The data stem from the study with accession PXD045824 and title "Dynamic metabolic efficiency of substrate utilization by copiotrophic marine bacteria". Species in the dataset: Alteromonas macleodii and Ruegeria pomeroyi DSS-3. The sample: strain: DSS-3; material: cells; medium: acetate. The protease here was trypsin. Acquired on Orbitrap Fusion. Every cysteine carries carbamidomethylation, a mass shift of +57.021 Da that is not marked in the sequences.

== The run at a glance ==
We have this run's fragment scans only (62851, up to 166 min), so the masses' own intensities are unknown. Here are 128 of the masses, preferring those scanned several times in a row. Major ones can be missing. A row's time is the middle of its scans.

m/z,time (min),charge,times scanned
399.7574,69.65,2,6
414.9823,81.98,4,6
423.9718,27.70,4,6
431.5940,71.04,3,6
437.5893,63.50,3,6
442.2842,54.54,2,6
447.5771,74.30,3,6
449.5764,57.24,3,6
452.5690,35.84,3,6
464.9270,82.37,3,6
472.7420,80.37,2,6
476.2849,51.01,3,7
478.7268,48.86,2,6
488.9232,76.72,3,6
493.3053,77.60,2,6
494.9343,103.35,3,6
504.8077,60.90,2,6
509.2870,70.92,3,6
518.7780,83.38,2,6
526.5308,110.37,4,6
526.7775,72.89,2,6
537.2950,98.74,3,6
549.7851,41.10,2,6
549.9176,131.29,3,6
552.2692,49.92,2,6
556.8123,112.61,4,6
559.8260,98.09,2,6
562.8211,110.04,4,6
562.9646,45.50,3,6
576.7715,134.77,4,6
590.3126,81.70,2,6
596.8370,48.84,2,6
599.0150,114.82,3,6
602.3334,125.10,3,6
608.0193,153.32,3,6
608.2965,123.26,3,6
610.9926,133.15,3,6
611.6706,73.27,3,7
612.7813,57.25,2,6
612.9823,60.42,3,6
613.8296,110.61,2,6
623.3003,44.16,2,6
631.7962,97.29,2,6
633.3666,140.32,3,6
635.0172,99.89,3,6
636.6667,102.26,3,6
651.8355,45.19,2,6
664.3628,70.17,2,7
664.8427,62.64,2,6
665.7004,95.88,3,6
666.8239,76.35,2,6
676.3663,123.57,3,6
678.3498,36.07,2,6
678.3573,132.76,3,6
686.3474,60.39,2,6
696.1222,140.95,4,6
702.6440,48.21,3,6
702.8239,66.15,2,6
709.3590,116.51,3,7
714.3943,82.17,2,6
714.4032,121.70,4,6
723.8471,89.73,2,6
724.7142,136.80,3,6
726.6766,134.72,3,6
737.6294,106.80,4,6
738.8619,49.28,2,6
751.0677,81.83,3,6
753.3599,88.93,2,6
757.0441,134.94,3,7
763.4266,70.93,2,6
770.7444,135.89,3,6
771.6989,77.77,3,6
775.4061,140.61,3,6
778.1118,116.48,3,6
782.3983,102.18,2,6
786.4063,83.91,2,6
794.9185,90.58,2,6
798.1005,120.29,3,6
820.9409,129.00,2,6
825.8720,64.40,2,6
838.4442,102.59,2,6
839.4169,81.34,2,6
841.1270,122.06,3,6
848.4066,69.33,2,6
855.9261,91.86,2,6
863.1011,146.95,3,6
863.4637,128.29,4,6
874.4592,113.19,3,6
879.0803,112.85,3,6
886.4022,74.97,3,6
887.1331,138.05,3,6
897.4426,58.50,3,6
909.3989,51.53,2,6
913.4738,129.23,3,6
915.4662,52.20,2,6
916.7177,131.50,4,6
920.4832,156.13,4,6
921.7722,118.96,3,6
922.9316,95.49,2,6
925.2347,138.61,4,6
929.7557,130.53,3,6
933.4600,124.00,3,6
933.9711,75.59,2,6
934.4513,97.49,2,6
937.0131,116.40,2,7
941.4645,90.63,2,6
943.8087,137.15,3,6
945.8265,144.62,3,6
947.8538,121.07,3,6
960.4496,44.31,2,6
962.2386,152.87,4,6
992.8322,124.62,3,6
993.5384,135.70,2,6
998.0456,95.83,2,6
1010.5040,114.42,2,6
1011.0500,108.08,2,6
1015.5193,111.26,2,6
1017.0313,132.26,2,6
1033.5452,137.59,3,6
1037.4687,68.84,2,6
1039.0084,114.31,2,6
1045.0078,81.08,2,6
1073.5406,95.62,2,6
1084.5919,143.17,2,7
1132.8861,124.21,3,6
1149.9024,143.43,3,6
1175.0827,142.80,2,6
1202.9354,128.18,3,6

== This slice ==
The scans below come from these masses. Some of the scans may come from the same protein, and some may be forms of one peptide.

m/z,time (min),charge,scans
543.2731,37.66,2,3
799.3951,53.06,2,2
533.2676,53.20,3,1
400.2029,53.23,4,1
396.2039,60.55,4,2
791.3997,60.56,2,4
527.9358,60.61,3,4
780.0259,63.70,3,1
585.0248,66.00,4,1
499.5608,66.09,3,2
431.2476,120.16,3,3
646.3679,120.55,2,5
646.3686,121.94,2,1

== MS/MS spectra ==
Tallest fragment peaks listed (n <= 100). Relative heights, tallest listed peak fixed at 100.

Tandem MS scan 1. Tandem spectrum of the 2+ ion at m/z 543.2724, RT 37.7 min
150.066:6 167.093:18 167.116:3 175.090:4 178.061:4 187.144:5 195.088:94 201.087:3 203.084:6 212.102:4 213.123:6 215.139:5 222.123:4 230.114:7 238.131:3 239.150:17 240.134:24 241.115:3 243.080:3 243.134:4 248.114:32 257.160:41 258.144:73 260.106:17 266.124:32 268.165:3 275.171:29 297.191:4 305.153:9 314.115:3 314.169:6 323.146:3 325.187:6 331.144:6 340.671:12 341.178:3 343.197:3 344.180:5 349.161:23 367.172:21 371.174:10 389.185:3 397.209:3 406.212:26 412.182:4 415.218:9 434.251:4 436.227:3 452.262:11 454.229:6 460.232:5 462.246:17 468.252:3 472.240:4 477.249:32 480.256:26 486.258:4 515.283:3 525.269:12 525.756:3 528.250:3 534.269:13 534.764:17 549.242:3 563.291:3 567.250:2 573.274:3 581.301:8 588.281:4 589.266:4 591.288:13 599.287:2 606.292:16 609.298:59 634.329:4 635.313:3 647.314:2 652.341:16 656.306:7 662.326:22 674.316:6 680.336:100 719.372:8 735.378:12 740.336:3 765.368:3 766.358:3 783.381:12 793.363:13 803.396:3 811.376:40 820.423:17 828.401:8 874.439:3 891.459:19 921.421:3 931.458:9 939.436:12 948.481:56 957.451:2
Annotated peaks:
* 680.34 = b(7)
* 195.09 = b(2)
* 258.14 = y(2)-NH3
* 609.30 = b(6)
* 948.48 = y(9)
* 257.16 = y(2)-H2O
* 811.38 = b(8)
* 477.25 = y(4)
* 248.11 = b(3)-H2O
* 266.12 = b(3)
* 275.17 = y(2)
* 406.21 = y(3)
* 480.26 = b(5)
* 349.16 = b(4)-H2O
* 662.33 = b(7)-H2O
* 367.17 = b(4)
* 891.46 = y(8)
* 167.09 = a(2)
* 260.11 = int. MQ
* 462.25 = b(5)-H2O
* 534.76 = prec-NH3++
* 820.42 = y(7)
* 652.34 = a(7)
* 606.29 = y(5)
* 534.27 = prec-H2O++
* 793.36 = b(8)-H2O
* 591.29 = b(6)-H2O
* 340.67 = b(7)++
* 783.38 = a(8)
* 939.44 = b(9)
* 452.26 = a(5)
* 305.15 = b(6)++
* 931.46 = y(9)-NH3
* 415.22 = int. ATIE
* 581.30 = a(6)
* 719.37 = y(6)
* 230.11 = int. GAT
* 203.08 = int. AM
* 314.17 = int. IEA
* 331.14 = int. AMQ
* 215.14 = int. TI
* 187.14 = int. TI-CO
* 344.18 = int. TIE
* 243.13 = int. IE
* 175.09 = int. AM-CO
* 212.10 = int. GAT-H2O
* 589.27 = y(5)-NH3
* 588.28 = y(5)-H2O
* 201.09 = int. EA
* 921.42 = b(9)-H2O
* 343.20 = int. GATI
* 389.19 = y(3)-NH3
* 874.44 = y(8)-NH3
* 803.40 = y(7)-NH3
* 238.13 = a(3)
ID: HGATIEAMQK, near certain
Source protein: Acetyl-CoA acetyltransferase (phbA, Q5LXA8)

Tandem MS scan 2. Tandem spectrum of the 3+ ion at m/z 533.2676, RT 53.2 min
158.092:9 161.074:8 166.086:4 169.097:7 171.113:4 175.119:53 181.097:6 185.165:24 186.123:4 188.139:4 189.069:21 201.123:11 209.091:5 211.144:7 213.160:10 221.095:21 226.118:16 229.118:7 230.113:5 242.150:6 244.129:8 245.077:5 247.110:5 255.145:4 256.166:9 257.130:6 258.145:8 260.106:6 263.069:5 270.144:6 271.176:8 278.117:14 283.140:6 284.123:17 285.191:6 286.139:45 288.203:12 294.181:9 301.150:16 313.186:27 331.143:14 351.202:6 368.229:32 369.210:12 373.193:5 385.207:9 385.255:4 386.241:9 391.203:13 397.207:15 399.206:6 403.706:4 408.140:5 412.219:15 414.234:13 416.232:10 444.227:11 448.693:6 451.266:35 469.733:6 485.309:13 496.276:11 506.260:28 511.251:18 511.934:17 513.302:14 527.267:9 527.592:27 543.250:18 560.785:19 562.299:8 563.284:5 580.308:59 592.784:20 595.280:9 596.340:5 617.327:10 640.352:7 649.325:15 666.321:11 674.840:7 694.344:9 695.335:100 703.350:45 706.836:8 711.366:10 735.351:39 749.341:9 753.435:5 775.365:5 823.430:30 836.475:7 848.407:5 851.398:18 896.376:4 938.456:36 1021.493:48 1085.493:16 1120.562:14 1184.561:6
Annotated peaks:
* 695.34 = y(5)
* 580.31 = y(4)
* 175.12 = y(1)
* 1021.49 = y(8)-CH4SO
* 286.14 = int. GDI
* 703.35 = y(12)-CH4SO++
* 735.35 = y(12)++
* 938.46 = y(7)
* 451.27 = y(3)
* 823.43 = y(6)
* 527.59 = prec-NH3+++
* 185.17 = int. IV-CO
* 592.78 = y(9)++
* 560.79 = y(9)-CH4SO++
* 543.25 = y(8)++
* 511.25 = y(8)-CH4SO++
* 284.12 = b(3)-NH3
* 511.93 = prec-CH4SO+++
* 1085.49 = y(8)
* 301.15 = b(3)
* 397.21 = b(4)-NH3
* 412.22 = y(6)++
* 649.33 = y(10)++
* 1120.56 = y(9)-CH4SO
* 513.30 = b(5)
* 485.31 = a(5)
* 414.23 = b(4)
* 288.20 = y(2)
* 496.28 = b(5)-NH3
* 201.12 = int. DI-CO
* 617.33 = y(10)-CH4SO++
* 711.37 = b(7)-CH4SO
* 213.16 = int. IV
* 385.21 = int. GDIV
* 386.24 = a(4)
* 158.09 = y(1)-NH3
* 527.27 = prec-H2O+++
* 244.13 = int. DK
* 562.30 = y(4)-H2O
* 706.84 = y(11)++
* 271.18 = y(2)-NH3
* 169.10 = b(2)-NH3
* 229.12 = int. DI
* 674.84 = y(11)-CH4SO++
* 1184.56 = y(9)
* 469.73 = y(7)++
* 283.14 = b(3)-H2O
* 247.11 = int. VM(ox)
* 263.07 = int. M(ox)D
* 775.37 = b(7)
* 408.14 = int. DEY
* 563.28 = y(4)-NH3
* 245.08 = int. DE
* 596.34 = b(6)-CH4SO
* 186.12 = b(2)
* 403.71 = y(6)-NH3++
ID: KGDIVM(ox)DKDEYIR, near certain
Source protein: Acetyl-CoA acetyltransferase (phbA, Q5LXA8)

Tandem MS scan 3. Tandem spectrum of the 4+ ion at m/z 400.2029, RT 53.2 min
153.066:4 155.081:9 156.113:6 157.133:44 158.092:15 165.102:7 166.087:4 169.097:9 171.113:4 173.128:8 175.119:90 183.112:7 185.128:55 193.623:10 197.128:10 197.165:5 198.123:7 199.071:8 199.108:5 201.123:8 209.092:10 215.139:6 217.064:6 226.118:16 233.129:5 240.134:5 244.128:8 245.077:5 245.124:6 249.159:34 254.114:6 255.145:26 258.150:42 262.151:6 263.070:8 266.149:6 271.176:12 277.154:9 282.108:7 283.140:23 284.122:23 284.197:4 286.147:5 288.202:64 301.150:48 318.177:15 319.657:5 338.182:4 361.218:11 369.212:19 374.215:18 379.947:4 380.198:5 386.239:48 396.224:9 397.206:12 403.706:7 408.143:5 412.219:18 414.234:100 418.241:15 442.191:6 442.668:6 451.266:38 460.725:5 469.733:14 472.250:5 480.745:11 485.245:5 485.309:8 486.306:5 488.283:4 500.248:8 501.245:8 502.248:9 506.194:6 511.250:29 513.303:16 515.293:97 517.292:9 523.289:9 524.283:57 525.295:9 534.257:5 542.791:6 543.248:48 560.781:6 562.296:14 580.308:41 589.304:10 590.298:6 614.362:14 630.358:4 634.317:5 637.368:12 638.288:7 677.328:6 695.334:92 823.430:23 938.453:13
The same neutral mass as scan 2, in a different charge state and at about the same time. Recurring here: that scan's y(3), y(4), y(5), y(6), y(6)++, y(7), y(7)++ and y(8)++.
Annotated peaks:
* 414.23 = b(4)
* 695.33 = y(5)
* 175.12 = y(1)
* 288.20 = y(2)
* 301.15 = b(3)
* 386.24 = a(4)
* 543.25 = y(8)++
* 580.31 = y(4)
* 451.27 = y(3)
* 249.16 = int. YI-CO
* 511.25 = y(8)-CH4SO++
* 283.14 = b(3)-H2O
* 284.12 = b(3)-NH3
* 823.43 = y(6)
* 412.22 = y(6)++
* 513.30 = b(5)
* 158.09 = y(1)-NH3
* 562.30 = y(4)-H2O
* 469.73 = y(7)++
* 938.45 = y(7)
* 271.18 = y(2)-NH3
* 397.21 = b(4)-NH3
* 396.22 = b(4)-H2O
* 169.10 = b(2)-NH3
* 277.15 = int. YI
* 244.13 = int. DK
* 485.31 = a(5)
* 263.07 = int. M(ox)D
* 403.71 = y(6)-NH3++
* 506.19 = int. M(ox)DKD
* 677.33 = y(5)-H2O
* 460.73 = y(7)-H2O++
* 199.11 = b(4)-NH3++
* 408.14 = int. DEY
* 245.08 = int. DE
ID: KGDIVM(ox)DKDEYIR, near certain
Source protein: Acetyl-CoA acetyltransferase (phbA, Q5LXA8)
Probably co-isolated: AIVPGVSR, charge 2, m/z 399.75; its peaks: b(2) 185.13, y(2) 262.15, b(3) 284.20, y(3) 361.22, y(4) 418.24, y(5) 515.29, y(6) 614.36

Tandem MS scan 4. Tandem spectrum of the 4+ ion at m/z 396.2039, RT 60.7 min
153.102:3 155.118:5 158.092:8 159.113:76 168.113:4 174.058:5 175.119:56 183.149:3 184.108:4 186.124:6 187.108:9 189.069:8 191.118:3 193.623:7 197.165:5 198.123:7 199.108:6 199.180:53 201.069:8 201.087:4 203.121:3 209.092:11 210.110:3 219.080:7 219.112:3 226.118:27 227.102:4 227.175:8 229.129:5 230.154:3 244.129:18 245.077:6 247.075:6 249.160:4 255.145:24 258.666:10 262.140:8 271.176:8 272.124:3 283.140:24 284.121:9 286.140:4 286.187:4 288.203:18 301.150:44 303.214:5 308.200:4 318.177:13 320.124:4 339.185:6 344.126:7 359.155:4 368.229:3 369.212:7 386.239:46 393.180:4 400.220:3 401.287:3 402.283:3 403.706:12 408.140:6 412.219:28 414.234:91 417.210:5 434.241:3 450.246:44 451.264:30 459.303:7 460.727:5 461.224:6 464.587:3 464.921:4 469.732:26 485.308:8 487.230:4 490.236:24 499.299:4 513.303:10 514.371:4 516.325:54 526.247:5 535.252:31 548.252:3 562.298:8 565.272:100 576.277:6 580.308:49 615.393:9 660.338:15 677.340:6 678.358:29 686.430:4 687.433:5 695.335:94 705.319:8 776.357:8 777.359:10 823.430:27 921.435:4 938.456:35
Relative to scan 2, this peptide measures about 15.99 Da lighter. Shared peaks include scan 2's y(2), y(3), y(4), y(5), y(6), y(6)++, y(7) and y(7)++. Shifted by that mass, divided by the ion's charge: that scan's y(8)++ to 535.25.
Annotated peaks:
* 695.34 = y(5)
* 414.23 = b(4)
* 175.12 = y(1)
* 580.31 = y(4)
* 386.24 = a(4)
* 301.15 = b(3)
* 938.46 = y(7)
* 535.25 = y(8)++
* 451.26 = y(3)
* 412.22 = y(6)++
* 823.43 = y(6)
* 469.73 = y(7)++
* 283.14 = b(3)-H2O
* 288.20 = y(2)
* 403.71 = y(6)-NH3++
* 513.30 = b(5)
* 284.12 = b(3)-NH3
* 158.09 = y(1)-NH3
* 485.31 = a(5)
* 562.30 = y(4)-H2O
* 271.18 = y(2)-NH3
* 219.08 = int. MD-CO
* 186.12 = b(2)
* 247.08 = int. MD
* 408.14 = int. DEY
* 199.11 = b(4)-NH3++
* 245.08 = int. DE
* 461.22 = y(7)-H2O++ iso1
* 576.28 = y(9)-NH3++
* 526.25 = y(8)-H2O++
* 460.73 = y(7)-H2O++
* 359.16 = int. DKD
* 286.14 = int. GDI
* 921.44 = y(7)-NH3
* 168.11 = b(2)-H2O
* 434.24 = y(3)-NH3
ID: KGDIVMDKDEYIR, near certain
Source protein: Acetyl-CoA acetyltransferase (phbA, Q5LXA8)
Probably co-isolated: SVGGDKFAEAVGGVKR, charge 4, m/z 394.97; its peaks: b(2) 187.11, b(3) 244.13, y(2) 303.21, y(3) 402.28, y(4) 459.30, y(5) 516.33, y(6) 615.39, y(7) 686.43

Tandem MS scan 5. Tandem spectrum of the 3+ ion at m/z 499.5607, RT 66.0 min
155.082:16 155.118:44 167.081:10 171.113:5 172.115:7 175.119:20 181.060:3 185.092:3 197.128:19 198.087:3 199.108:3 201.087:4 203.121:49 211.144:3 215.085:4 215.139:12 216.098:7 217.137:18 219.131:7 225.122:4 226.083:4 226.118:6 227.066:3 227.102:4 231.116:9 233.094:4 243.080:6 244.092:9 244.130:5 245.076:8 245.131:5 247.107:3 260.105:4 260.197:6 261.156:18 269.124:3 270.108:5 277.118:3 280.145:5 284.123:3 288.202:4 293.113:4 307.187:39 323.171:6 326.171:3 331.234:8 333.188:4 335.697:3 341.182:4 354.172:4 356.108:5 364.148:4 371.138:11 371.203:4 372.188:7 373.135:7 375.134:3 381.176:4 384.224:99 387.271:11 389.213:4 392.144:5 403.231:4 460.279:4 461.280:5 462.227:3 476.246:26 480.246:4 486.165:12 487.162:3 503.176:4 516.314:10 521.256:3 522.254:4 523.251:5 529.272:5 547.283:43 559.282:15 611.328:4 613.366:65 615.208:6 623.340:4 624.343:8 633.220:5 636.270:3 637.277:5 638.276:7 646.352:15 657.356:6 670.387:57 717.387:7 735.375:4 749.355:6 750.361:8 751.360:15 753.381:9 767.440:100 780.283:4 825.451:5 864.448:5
Annotated peaks:
* 547.28 = y(5)
* 476.25 = y(4)
* 261.16 = y(2)
* 646.35 = y(6)
* 486.17 = b(4)-H2O
* 371.14 = b(3)-H2O
* 372.19 = y(3)-NH3
* 717.39 = y(7)
* 243.08 = b(2)-H2O
* 615.21 = b(5)-H2O
* 529.27 = y(5)-H2O
* 864.45 = y(8)
* 244.13 = y(2)-NH3
* 633.22 = b(5)
* 371.20 = y(3)-H2O
* 389.21 = y(3)
* 233.09 = a(2)
* 780.28 = b(6)
ID: EMQDEFAVASQNK, near certain
Source protein: Acetyl-CoA acetyltransferase (phbA, Q5LXA8)
Probably co-isolated: VMPGPEVIR, charge 2, m/z 499.28; its peaks: y(1) 175.12, b(2) 231.12, y(2) 288.20, y(3) 387.27, y(4) 516.31, y(5) 613.37, y(6) 670.39, y(7) 767.44

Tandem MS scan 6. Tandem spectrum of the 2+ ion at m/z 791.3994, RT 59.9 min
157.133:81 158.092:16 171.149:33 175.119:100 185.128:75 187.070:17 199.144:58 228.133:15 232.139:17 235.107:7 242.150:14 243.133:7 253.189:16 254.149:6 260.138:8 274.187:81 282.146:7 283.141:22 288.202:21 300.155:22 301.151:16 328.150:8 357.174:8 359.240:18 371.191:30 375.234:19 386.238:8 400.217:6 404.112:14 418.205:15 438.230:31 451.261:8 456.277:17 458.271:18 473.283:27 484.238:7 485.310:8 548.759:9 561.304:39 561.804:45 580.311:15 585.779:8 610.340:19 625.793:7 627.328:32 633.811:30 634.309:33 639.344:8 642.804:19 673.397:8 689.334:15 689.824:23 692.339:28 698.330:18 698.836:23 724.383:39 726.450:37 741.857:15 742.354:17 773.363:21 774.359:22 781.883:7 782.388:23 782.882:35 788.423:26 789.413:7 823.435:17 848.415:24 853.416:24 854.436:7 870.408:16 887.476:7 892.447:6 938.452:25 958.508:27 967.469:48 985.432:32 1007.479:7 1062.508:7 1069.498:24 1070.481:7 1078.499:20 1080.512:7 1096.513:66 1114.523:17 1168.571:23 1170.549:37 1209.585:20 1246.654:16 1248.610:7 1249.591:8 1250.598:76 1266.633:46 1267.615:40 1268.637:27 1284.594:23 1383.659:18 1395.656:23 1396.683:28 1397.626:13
Same neutral mass as scan 4, at another charge. The peaks in common include that scan's b(3), y(1), y(2), y(3), y(4), y(6) and y(7).
Annotated peaks:
* 175.12 = y(1)
* 782.88 = prec-NH3++
* 627.33 = b(6)-NH3
* 1396.68 = y(11)
* 938.45 = y(7)
* 1069.50 = y(8)
* 782.39 = prec-H2O++
* 1168.57 = y(9)
* 698.84 = y(11)++
* 689.82 = y(11)-H2O++
* 283.14 = b(3)-H2O
* 288.20 = y(2)
* 742.35 = b(7)-NH3
* 823.44 = y(6)
* 1114.52 = b(10)-NH3
* 301.15 = b(3)
* 158.09 = y(1)-NH3
* 580.31 = y(4)
* 451.26 = y(3)
* 887.48 = b(8)
ID: KGDIVMDKDEYIR, near certain
Source protein: Acetyl-CoA acetyltransferase (phbA, Q5LXA8)
Probably co-isolated: VVVNGKDQDAYFAR, charge 2, m/z 791.40; its peaks: b(2) 199.14, y(7) 870.41, y(8) 985.43, y(10) 1170.55, y(11) 1284.59, y(12) 1383.66

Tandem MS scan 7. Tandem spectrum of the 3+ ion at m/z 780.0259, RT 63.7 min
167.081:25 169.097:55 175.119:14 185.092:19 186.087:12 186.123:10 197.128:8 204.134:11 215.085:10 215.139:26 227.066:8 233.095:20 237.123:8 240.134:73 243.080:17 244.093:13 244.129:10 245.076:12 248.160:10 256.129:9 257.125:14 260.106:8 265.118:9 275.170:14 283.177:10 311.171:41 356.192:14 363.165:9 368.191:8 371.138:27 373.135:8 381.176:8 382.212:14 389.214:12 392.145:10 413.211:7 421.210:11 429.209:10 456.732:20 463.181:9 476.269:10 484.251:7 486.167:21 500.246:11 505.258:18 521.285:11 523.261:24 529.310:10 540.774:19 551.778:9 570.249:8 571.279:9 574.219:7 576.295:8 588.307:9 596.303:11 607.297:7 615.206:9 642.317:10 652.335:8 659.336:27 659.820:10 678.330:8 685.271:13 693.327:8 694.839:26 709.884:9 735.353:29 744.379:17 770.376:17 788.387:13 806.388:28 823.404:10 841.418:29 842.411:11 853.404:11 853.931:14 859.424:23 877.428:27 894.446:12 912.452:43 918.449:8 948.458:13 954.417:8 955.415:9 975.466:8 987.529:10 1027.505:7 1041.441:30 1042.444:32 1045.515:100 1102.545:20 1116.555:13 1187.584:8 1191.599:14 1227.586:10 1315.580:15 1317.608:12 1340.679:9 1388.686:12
Annotated peaks:
* 841.42 = y(9)-H2O
* 371.14 = b(3)-H2O
* 659.34 = y(7)
* 694.84 = y(14)++
* 859.42 = y(9)
* 486.17 = b(4)-H2O
* 1102.55 = y(11)
* 233.10 = a(2)
* 770.38 = y(8)-H2O
* 744.38 = y(15)++
* 243.08 = b(2)-H2O
* 275.17 = y(3)
* 788.39 = y(8)
* 389.21 = y(4)
* 1388.69 = y(14)
* 204.13 = y(2)
* 421.21 = y(9)-H2O++
* 842.41 = y(9)-NH3
* 500.25 = y(5)-NH3
* 392.15 = int. DEF
* 186.12 = y(2)-H2O
* 987.53 = y(10)
* 642.32 = y(7)-NH3
* 588.31 = y(6)
* 571.28 = y(6)-NH3
* 615.21 = b(5)-H2O
* 551.78 = y(11)++
* 463.18 = int. DEFA
* 975.47 = y(19)++
* 373.14 = int. QDE
* 693.33 = y(20)+++
* 607.30 = y(12)-NH3++
ID: EMQDEFAVASQN(deam)KAEAAQNAGK, near certain
Source protein: Acetyl-CoA acetyltransferase (phbA, Q5LXA8)

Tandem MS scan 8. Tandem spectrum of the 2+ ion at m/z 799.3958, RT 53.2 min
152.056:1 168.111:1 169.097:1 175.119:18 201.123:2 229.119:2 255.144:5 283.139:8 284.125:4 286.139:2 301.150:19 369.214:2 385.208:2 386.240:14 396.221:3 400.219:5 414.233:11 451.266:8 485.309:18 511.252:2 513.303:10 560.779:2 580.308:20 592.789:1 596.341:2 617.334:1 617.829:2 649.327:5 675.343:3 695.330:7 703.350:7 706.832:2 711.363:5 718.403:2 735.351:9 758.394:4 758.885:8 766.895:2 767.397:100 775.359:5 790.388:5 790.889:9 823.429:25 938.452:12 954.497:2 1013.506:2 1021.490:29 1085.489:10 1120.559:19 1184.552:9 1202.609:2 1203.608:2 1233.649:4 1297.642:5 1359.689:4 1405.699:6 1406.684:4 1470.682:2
Same neutral mass as scan 2, at another charge and at about the same time. The peaks in common include that scan's y(6), y(7), y(8), y(9), y(9)++, y(10)++, y(11)++ and y(12)++.
Annotated peaks:
* 767.40 = prec-CH4SO++
* 1021.49 = y(8)-CH4SO
* 823.43 = y(6)
* 580.31 = y(4)
* 1120.56 = y(9)-CH4SO
* 301.15 = b(3)
* 485.31 = a(5)
* 175.12 = y(1)
* 386.24 = a(4)
* 938.45 = y(7)
* 414.23 = b(4)
* 1085.49 = y(8)
* 513.30 = b(5)
* 790.89 = prec-NH3++
* 735.35 = y(12)++
* 1184.55 = y(9)
* 283.14 = b(3)-H2O
* 451.27 = y(3)
* 695.33 = y(5)
* 703.35 = y(12)-CH4SO++
* 1405.70 = y(12)-CH4SO
* 790.39 = prec-H2O++
* 775.36 = b(7)
* 649.33 = y(10)++
* 711.36 = b(7)-CH4SO
* 1297.64 = y(10)
* 284.13 = b(3)-NH3
* 1233.65 = y(10)-CH4SO
* 396.22 = b(4)-H2O
* 596.34 = b(6)-CH4SO
* 286.14 = int. GDI
* 229.12 = int. DI
* 706.83 = y(11)++
* 385.21 = int. GDIV
* 201.12 = int. DI-CO
* 592.79 = y(9)++
* 168.11 = b(2)-H2O
* 169.10 = b(2)-NH3
ID: KGDIVM(ox)DKDEYIR, near certain
Source protein: Acetyl-CoA acetyltransferase (phbA, Q5LXA8)

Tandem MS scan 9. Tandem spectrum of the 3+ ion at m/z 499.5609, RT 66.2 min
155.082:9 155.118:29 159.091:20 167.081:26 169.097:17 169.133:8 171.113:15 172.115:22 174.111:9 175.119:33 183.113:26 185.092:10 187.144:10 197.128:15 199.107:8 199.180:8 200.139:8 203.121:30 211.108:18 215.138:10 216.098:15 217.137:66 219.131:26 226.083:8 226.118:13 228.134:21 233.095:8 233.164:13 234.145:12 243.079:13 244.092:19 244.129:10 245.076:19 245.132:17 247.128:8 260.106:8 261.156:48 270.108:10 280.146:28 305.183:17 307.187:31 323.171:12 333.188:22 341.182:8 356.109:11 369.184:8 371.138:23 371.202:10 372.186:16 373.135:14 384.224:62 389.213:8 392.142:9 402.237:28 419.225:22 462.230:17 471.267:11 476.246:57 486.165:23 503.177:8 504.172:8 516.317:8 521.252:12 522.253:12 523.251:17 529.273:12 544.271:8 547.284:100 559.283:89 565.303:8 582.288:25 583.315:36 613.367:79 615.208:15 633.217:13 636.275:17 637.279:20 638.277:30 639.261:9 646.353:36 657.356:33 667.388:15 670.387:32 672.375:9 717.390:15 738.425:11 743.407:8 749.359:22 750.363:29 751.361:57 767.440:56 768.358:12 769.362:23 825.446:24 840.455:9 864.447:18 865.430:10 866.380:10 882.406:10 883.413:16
The same precursor as scan 5 and at about the same time. Shared peaks include that scan's b(5), y(2), y(3), y(4), y(5), y(6) and y(7).
Annotated peaks:
* 547.28 = y(5)
* 476.25 = y(4)
* 261.16 = y(2)
* 646.35 = y(6)
* 486.17 = b(4)-H2O
* 371.14 = b(3)-H2O
* 372.19 = y(3)-NH3
* 615.21 = b(5)-H2O
* 717.39 = y(7)
* 373.14 = int. QDE
* 243.08 = b(2)-H2O
* 633.22 = b(5)
* 529.27 = y(5)-H2O
* 244.13 = y(2)-NH3
* 371.20 = y(3)-H2O
* 392.14 = int. DEF
* 504.17 = b(4)
* 233.10 = a(2)
* 389.21 = y(3)
ID: EMQDEFAVASQNK, near certain
Source protein: Acetyl-CoA acetyltransferase (phbA, Q5LXA8)
Probably co-isolated: KGEAASLPALPEGTR, charge 3, m/z 499.61; its peaks: y(1) 175.12, y(3) 333.19, y(4) 462.23, b(6) 544.27, y(5) 559.28, b(7) 657.36, y(7) 743.41, b(9) 825.45, y(8) 840.46

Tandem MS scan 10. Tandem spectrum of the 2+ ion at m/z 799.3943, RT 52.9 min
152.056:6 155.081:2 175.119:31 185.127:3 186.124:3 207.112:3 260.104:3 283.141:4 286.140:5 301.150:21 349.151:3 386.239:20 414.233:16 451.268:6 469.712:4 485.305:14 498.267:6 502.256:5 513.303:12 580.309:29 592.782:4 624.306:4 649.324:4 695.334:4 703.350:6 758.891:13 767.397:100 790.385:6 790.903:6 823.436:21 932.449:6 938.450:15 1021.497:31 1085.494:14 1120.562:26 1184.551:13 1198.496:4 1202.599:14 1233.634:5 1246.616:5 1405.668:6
The same precursor as scan 8 and at about the same time. Recurring here: that scan's y(4), y(5), y(6), y(7), y(8), y(9), y(9)++ and y(10)++.
Annotated peaks:
* 767.40 = prec-CH4SO++
* 1021.50 = y(8)-CH4SO
* 175.12 = y(1)
* 580.31 = y(4)
* 1120.56 = y(9)-CH4SO
* 301.15 = b(3)
* 823.44 = y(6)
* 386.24 = a(4)
* 414.23 = b(4)
* 938.45 = y(7)
* 485.31 = a(5)
* 1085.49 = y(8)
* 1184.55 = y(9)
* 513.30 = b(5)
* 451.27 = y(3)
* 790.39 = prec-H2O++
* 1405.67 = b(12)-H2O
* 286.14 = int. GDI
* 592.78 = y(9)++
* 695.33 = y(5)
* 283.14 = b(3)-H2O
* 649.32 = y(10)++
* 186.12 = b(2)
ID: KGDIVM(ox)DKDEYIR, near certain
Source protein: Acetyl-CoA acetyltransferase (phbA, Q5LXA8)

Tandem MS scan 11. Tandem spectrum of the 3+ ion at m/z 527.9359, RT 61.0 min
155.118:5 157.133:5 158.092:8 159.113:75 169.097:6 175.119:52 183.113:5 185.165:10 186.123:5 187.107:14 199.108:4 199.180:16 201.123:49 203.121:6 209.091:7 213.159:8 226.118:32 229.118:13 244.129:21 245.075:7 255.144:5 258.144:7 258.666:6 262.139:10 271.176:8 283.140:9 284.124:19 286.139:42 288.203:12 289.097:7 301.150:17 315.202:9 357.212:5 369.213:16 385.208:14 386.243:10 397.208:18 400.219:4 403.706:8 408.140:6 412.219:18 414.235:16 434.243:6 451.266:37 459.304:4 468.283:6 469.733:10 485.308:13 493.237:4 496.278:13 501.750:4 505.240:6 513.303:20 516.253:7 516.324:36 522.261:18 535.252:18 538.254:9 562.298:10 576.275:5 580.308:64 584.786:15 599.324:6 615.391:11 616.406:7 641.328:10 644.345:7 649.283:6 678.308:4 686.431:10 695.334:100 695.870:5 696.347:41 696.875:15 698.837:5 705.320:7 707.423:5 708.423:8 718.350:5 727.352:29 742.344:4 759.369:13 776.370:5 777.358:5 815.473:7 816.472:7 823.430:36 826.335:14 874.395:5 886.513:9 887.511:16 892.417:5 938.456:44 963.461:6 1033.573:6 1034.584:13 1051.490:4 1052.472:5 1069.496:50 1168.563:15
Same neutral mass as scan 4, at another charge and at about the same time. The peaks in common include that scan's y(3), y(4), y(5), y(6), y(6)++, y(7), y(7)++ and y(8)++.
Annotated peaks:
* 695.33 = y(5)
* 580.31 = y(4)
* 175.12 = y(1)
* 1069.50 = y(8)
* 201.12 = int. DI-CO
* 938.46 = y(7)
* 286.14 = int. GDI
* 451.27 = y(3)
* 823.43 = y(6)
* 727.35 = y(12)++
* 244.13 = int. DK
* 513.30 = b(5)
* 284.12 = b(3)-NH3
* 535.25 = y(8)++
* 522.26 = prec-NH3+++
* 397.21 = b(4)-NH3
* 412.22 = y(6)++
* 301.15 = b(3)
* 414.24 = b(4)
* 584.79 = y(9)++
* 1168.56 = y(9)
* 385.21 = int. GDIV
* 229.12 = int. DI
* 485.31 = a(5)
* 496.28 = b(5)-NH3
* 759.37 = b(7)
* 288.20 = y(2)
* 185.17 = int. IV-CO
* 562.30 = y(4)-H2O
* 469.73 = y(7)++
* 641.33 = y(10)++
* 283.14 = b(3)-H2O
* 271.18 = y(2)-NH3
* 403.71 = y(6)-NH3++
* 213.16 = int. IV
* 158.09 = y(1)-NH3
* 644.35 = b(6)
* 245.08 = int. DE
* 169.10 = b(2)-NH3
* 434.24 = y(3)-NH3
* 408.14 = int. DEY
* 698.84 = y(11)++
* 718.35 = y(12)-H2O++
* 186.12 = b(2)
* 576.28 = y(9)-NH3++
* 1052.47 = y(8)-NH3
* 742.34 = b(7)-NH3
* 493.24 = b(9)-NH3++
* 1051.49 = y(8)-H2O
* 501.75 = b(9)++
* 678.31 = y(5)-NH3
* 199.11 = b(4)-NH3++
ID: KGDIVMDKDEYIR, near certain
Source protein: Acetyl-CoA acetyltransferase (phbA, Q5LXA8)

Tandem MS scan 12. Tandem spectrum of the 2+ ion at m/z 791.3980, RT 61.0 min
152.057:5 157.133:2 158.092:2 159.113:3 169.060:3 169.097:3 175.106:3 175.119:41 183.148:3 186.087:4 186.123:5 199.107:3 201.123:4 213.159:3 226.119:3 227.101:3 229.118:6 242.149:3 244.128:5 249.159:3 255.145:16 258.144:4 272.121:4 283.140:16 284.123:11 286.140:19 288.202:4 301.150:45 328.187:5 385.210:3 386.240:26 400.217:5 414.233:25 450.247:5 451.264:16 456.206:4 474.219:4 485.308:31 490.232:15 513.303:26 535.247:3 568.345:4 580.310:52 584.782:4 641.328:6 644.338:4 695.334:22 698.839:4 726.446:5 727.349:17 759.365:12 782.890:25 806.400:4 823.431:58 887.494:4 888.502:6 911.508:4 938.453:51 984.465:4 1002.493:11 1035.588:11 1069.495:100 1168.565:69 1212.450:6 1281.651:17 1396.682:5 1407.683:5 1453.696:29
The same precursor as scan 6. The peaks in common include that scan's y(3), y(4), y(6), y(7), y(8), y(9), y(11) and y(11)++.
Annotated peaks:
* 1069.50 = y(8)
* 1168.57 = y(9)
* 823.43 = y(6)
* 580.31 = y(4)
* 938.45 = y(7)
* 301.15 = b(3)
* 175.12 = y(1)
* 485.31 = a(5)
* 1453.70 = y(12)
* 386.24 = a(4)
* 513.30 = b(5)
* 414.23 = b(4)
* 782.89 = prec-NH3++
* 695.33 = y(5)
* 286.14 = int. GDI
* 1281.65 = y(10)
* 727.35 = y(12)++
* 451.26 = y(3)
* 283.14 = b(3)-H2O
* 759.37 = b(7)
* 284.12 = b(3)-NH3
* 1002.49 = b(9)
* 641.33 = y(10)++
* 229.12 = int. DI
* 244.13 = int. DK
* 1396.68 = y(11)
* 186.12 = b(2)
* 1407.68 = b(12)
* 328.19 = int. DIV
* 644.34 = b(6)
* 698.84 = y(11)++
* 984.47 = b(9)-H2O
* 288.20 = y(2)
* 201.12 = int. DI-CO
* 806.40 = y(6)-NH3
* 584.78 = y(9)++
* 535.25 = y(8)++
* 385.21 = int. GDIV
* 213.16 = int. IV
* 169.10 = b(2)-NH3
* 158.09 = y(1)-NH3
ID: KGDIVMDKDEYIR, near certain
Source protein: Acetyl-CoA acetyltransferase (phbA, Q5LXA8)

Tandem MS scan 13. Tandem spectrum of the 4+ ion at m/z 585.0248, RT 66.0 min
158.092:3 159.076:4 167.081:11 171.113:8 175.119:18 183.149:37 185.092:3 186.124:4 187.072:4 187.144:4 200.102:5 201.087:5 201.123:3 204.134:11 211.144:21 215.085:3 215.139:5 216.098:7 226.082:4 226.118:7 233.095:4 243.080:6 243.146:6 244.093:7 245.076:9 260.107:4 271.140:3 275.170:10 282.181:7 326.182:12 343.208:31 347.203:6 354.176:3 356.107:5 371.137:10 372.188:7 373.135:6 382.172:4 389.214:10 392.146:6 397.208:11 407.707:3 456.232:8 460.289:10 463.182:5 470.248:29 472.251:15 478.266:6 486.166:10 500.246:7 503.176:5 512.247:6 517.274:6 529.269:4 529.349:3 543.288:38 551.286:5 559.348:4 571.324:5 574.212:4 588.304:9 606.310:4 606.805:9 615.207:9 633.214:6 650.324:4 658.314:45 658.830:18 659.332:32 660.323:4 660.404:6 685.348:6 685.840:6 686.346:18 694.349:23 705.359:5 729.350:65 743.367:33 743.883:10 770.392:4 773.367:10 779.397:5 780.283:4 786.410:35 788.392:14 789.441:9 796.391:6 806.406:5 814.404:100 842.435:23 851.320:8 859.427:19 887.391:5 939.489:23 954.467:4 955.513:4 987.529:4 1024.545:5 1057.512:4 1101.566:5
Compared with scan 7, this peptide measures about 0.99 Da lighter. The peaks in common include scan 7's y(2), y(3), y(4), y(6), y(8), y(9) and y(10). Moved by the same mass, divided by the ion's charge: scan 7's y(11) to 1101.57, y(11)++ to 551.29, y(14)++ to 694.35, y(15)++ to 743.88.
Annotated peaks:
* 694.35 = y(14)++
* 859.43 = y(9)
* 658.83 = y(13)++
* 788.39 = y(8)
* 204.13 = y(2)
* 371.14 = b(3)-H2O
* 743.88 = y(15)++
* 486.17 = b(4)-H2O
* 389.21 = y(4)
* 275.17 = y(3)
* 588.30 = y(6)
* 615.21 = b(5)-H2O
* 606.81 = y(12)-NH3++
* 851.32 = b(7)
* 372.19 = y(4)-NH3
* 500.25 = y(5)-NH3
* 685.84 = y(14)-NH3++
* 373.14 = int. QDE
* 243.08 = b(2)-H2O
* 633.21 = b(5)
* 392.15 = int. DEF
* 685.35 = y(14)-H2O++
* 517.27 = y(5)
* 551.29 = y(11)++
* 1101.57 = y(11)
* 463.18 = int. DEFA
* 779.40 = y(16)++
* 987.53 = y(10)
* 233.10 = a(2)
* 650.32 = y(19)+++
* 606.31 = y(12)-H2O++
* 780.28 = b(6)
* 186.12 = y(2)-H2O
* 271.14 = int. AAQ
ID: EMQDEFAVASQNKAEAAQNAGK, near certain
Source protein: Acetyl-CoA acetyltransferase (phbA, Q5LXA8)
Probably co-isolated: DRVTVDGAPLADAEPAR, charge 3, m/z 584.97; its peaks: y(1) 175.12, y(3) 343.21, b(4) 472.25, y(5) 543.29, y(6) 658.31, b(6) 686.35, y(7) 729.35, b(7) 743.37, b(8) 814.40, y(8) 842.44, y(9) 939.49, b(10) 1024.55

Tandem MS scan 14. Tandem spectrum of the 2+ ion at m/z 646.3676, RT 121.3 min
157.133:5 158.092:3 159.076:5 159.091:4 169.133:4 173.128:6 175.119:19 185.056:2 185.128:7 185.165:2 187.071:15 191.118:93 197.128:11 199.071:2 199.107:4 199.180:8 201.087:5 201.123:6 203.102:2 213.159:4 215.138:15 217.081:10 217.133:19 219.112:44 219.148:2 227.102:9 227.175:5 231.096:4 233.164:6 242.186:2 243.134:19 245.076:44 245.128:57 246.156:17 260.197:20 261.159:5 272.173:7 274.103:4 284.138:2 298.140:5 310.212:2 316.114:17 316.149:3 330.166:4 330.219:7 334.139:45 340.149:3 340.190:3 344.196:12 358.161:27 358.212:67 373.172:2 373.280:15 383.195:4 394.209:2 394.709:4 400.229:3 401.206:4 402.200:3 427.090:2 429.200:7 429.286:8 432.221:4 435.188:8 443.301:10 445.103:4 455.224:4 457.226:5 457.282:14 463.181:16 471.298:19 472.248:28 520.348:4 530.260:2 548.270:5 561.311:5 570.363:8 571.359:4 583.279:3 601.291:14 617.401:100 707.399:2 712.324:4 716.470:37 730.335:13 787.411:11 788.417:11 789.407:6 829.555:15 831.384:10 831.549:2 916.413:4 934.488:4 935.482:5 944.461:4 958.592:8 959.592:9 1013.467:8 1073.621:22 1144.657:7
Annotated peaks:
* 617.40 = y(5)
* 191.12 = a(2)
* 358.21 = int. PFI
* 334.14 = b(3)
* 219.11 = b(2)
* 716.47 = y(6)
* 358.16 = int. DEI
* 1073.62 = y(9)
* 260.20 = y(2)
* 471.30 = int. PFII
* 316.11 = int. ADE
* 463.18 = b(4)
* 829.56 = y(7)
* 373.28 = y(3)
* 457.28 = int. IVPF
* 344.20 = int. VPF
* 959.59 = y(8) iso1
* 435.19 = a(4)
* 958.59 = y(8)
* 1144.66 = y(10)
* 429.20 = int. ADEI
* 457.23 = int. DEIV
* 520.35 = y(4)
* 340.15 = int. DEI-H2O
* 310.21 = int. IVP
* 242.19 = y(2)-H2O
ID: FADEIVPFIIK, near certain
Source protein: Acetyl-CoA acetyltransferase (phbA, Q5LXA8)

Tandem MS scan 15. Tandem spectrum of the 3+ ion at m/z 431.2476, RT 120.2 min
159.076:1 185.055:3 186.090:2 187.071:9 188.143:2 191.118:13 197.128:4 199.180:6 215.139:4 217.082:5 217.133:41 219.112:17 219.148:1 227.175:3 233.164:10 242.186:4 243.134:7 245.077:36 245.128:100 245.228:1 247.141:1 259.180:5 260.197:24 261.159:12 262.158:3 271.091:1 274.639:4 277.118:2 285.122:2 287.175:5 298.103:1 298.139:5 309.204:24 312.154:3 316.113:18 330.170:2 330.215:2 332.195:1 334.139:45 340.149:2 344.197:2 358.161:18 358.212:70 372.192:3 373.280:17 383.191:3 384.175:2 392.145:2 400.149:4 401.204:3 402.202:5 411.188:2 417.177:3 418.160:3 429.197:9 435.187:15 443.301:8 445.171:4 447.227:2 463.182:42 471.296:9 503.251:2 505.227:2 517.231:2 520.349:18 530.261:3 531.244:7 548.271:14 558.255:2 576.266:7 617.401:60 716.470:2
Same neutral mass as scan 14, at another charge. Shared peaks include scan 14's b(2), b(3), b(4), y(2), y(3), y(4), y(5) and y(6).
Annotated peaks:
* 358.21 = int. PFI
* 617.40 = y(5)
* 334.14 = b(3)
* 463.18 = b(4)
* 260.20 = y(2)
* 309.20 = y(5)++
* 520.35 = y(4)
* 316.11 = int. ADE
* 358.16 = int. DEI
* 219.11 = b(2)
* 373.28 = y(3)
* 435.19 = a(4)
* 548.27 = a(5)
* 191.12 = a(2)
* 471.30 = int. PFII
* 429.20 = int. ADEI
* 576.27 = b(5)
* 445.17 = b(4)-H2O
* 242.19 = y(2)-H2O
* 716.47 = y(6)
* 558.26 = b(5)-H2O
* 340.15 = int. DEI-H2O
* 344.20 = int. VPF
* 298.10 = int. ADE-H2O
ID: FADEIVPFIIK, near certain
Source protein: Acetyl-CoA acetyltransferase (phbA, Q5LXA8)

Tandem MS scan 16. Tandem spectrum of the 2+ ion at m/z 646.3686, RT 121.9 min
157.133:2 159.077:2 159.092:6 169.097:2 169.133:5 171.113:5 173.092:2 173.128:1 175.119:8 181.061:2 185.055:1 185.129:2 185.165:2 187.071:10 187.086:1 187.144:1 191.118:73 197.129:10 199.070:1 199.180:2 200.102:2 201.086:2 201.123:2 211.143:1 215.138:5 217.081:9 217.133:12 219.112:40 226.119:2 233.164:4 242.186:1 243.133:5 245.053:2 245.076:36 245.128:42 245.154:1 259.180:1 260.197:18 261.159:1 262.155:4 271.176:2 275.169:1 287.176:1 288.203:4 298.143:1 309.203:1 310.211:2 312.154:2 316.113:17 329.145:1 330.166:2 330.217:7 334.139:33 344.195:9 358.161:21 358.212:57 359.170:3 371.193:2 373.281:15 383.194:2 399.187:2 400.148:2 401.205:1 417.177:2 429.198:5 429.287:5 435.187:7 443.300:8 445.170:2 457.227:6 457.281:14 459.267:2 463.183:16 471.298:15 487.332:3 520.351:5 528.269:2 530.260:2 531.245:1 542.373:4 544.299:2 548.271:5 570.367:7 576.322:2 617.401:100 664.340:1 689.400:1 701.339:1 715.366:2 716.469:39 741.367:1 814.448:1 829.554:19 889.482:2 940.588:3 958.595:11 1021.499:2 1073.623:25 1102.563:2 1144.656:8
The same neutral mass as scan 15, in a different charge state, but 2 min later. The peaks in common include scan 15's b(3), b(4), y(2), y(3), y(4), y(5), y(5)++ and y(6).
Annotated peaks:
* 617.40 = y(5)
* 191.12 = a(2)
* 358.21 = int. PFI
* 245.13 = int. PF
* 219.11 = b(2)
* 716.47 = y(6)
* 245.08 = int. DE
* 334.14 = b(3)
* 1073.62 = y(9)
* 358.16 = int. DEI
* 829.55 = y(7)
* 260.20 = y(2)
* 316.11 = int. ADE
* 463.18 = b(4)
* 471.30 = int. PFII
* 373.28 = y(3)
* 457.28 = int. IVPF
* 217.13 = int. PF-CO
* 958.60 = y(8)
* 197.13 = int. VP
* 187.07 = int. AD
* 217.08 = int. DE-CO
* 344.20 = int. VPF
* 1144.66 = y(10)
* 435.19 = a(4)
* 457.23 = int. DEIV
* 429.20 = int. ADEI
* 520.35 = y(4)
* 169.13 = int. VP-CO
* 215.14 = int. EI-CO
* 243.13 = int. EI
* 233.16 = int. FI-CO
* 940.59 = y(8)-H2O
* 310.21 = int. IVP
* 445.17 = b(4)-H2O
* 159.08 = int. AD-CO
* 242.19 = y(2)-H2O
* 261.16 = int. FI
* 309.20 = y(5)++
ID: FADEIVPFIIK, near certain
Source protein: Acetyl-CoA acetyltransferase (phbA, Q5LXA8)

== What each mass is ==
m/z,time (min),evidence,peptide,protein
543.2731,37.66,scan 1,HGATIEAMQK,phbA
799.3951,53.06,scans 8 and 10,KGDIVM(ox)DKDEYIR,phbA
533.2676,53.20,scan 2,KGDIVM(ox)DKDEYIR,phbA
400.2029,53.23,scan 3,KGDIVM(ox)DKDEYIR,phbA
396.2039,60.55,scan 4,KGDIVMDKDEYIR,phbA
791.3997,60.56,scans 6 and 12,KGDIVMDKDEYIR,phbA
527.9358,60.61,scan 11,KGDIVMDKDEYIR,phbA
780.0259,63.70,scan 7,EMQDEFAVASQN(deam)KAEAAQNAGK,phbA
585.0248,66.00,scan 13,EMQDEFAVASQNKAEAAQNAGK,phbA
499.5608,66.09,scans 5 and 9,EMQDEFAVASQNK,phbA
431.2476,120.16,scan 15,FADEIVPFIIK,phbA
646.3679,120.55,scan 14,FADEIVPFIIK,phbA
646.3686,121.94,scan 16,FADEIVPFIIK,phbA

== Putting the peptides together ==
- Scans 1, 2, 3, 4, 5, 6, 7, 8, 9, 10, 11, 12, 13, 14, 15 and 16: 5 peptides of Acetyl-CoA acetyltransferase (phbA, Q5LXA8). These scans cover residues 172-204 and 207-229 of its 391 residues.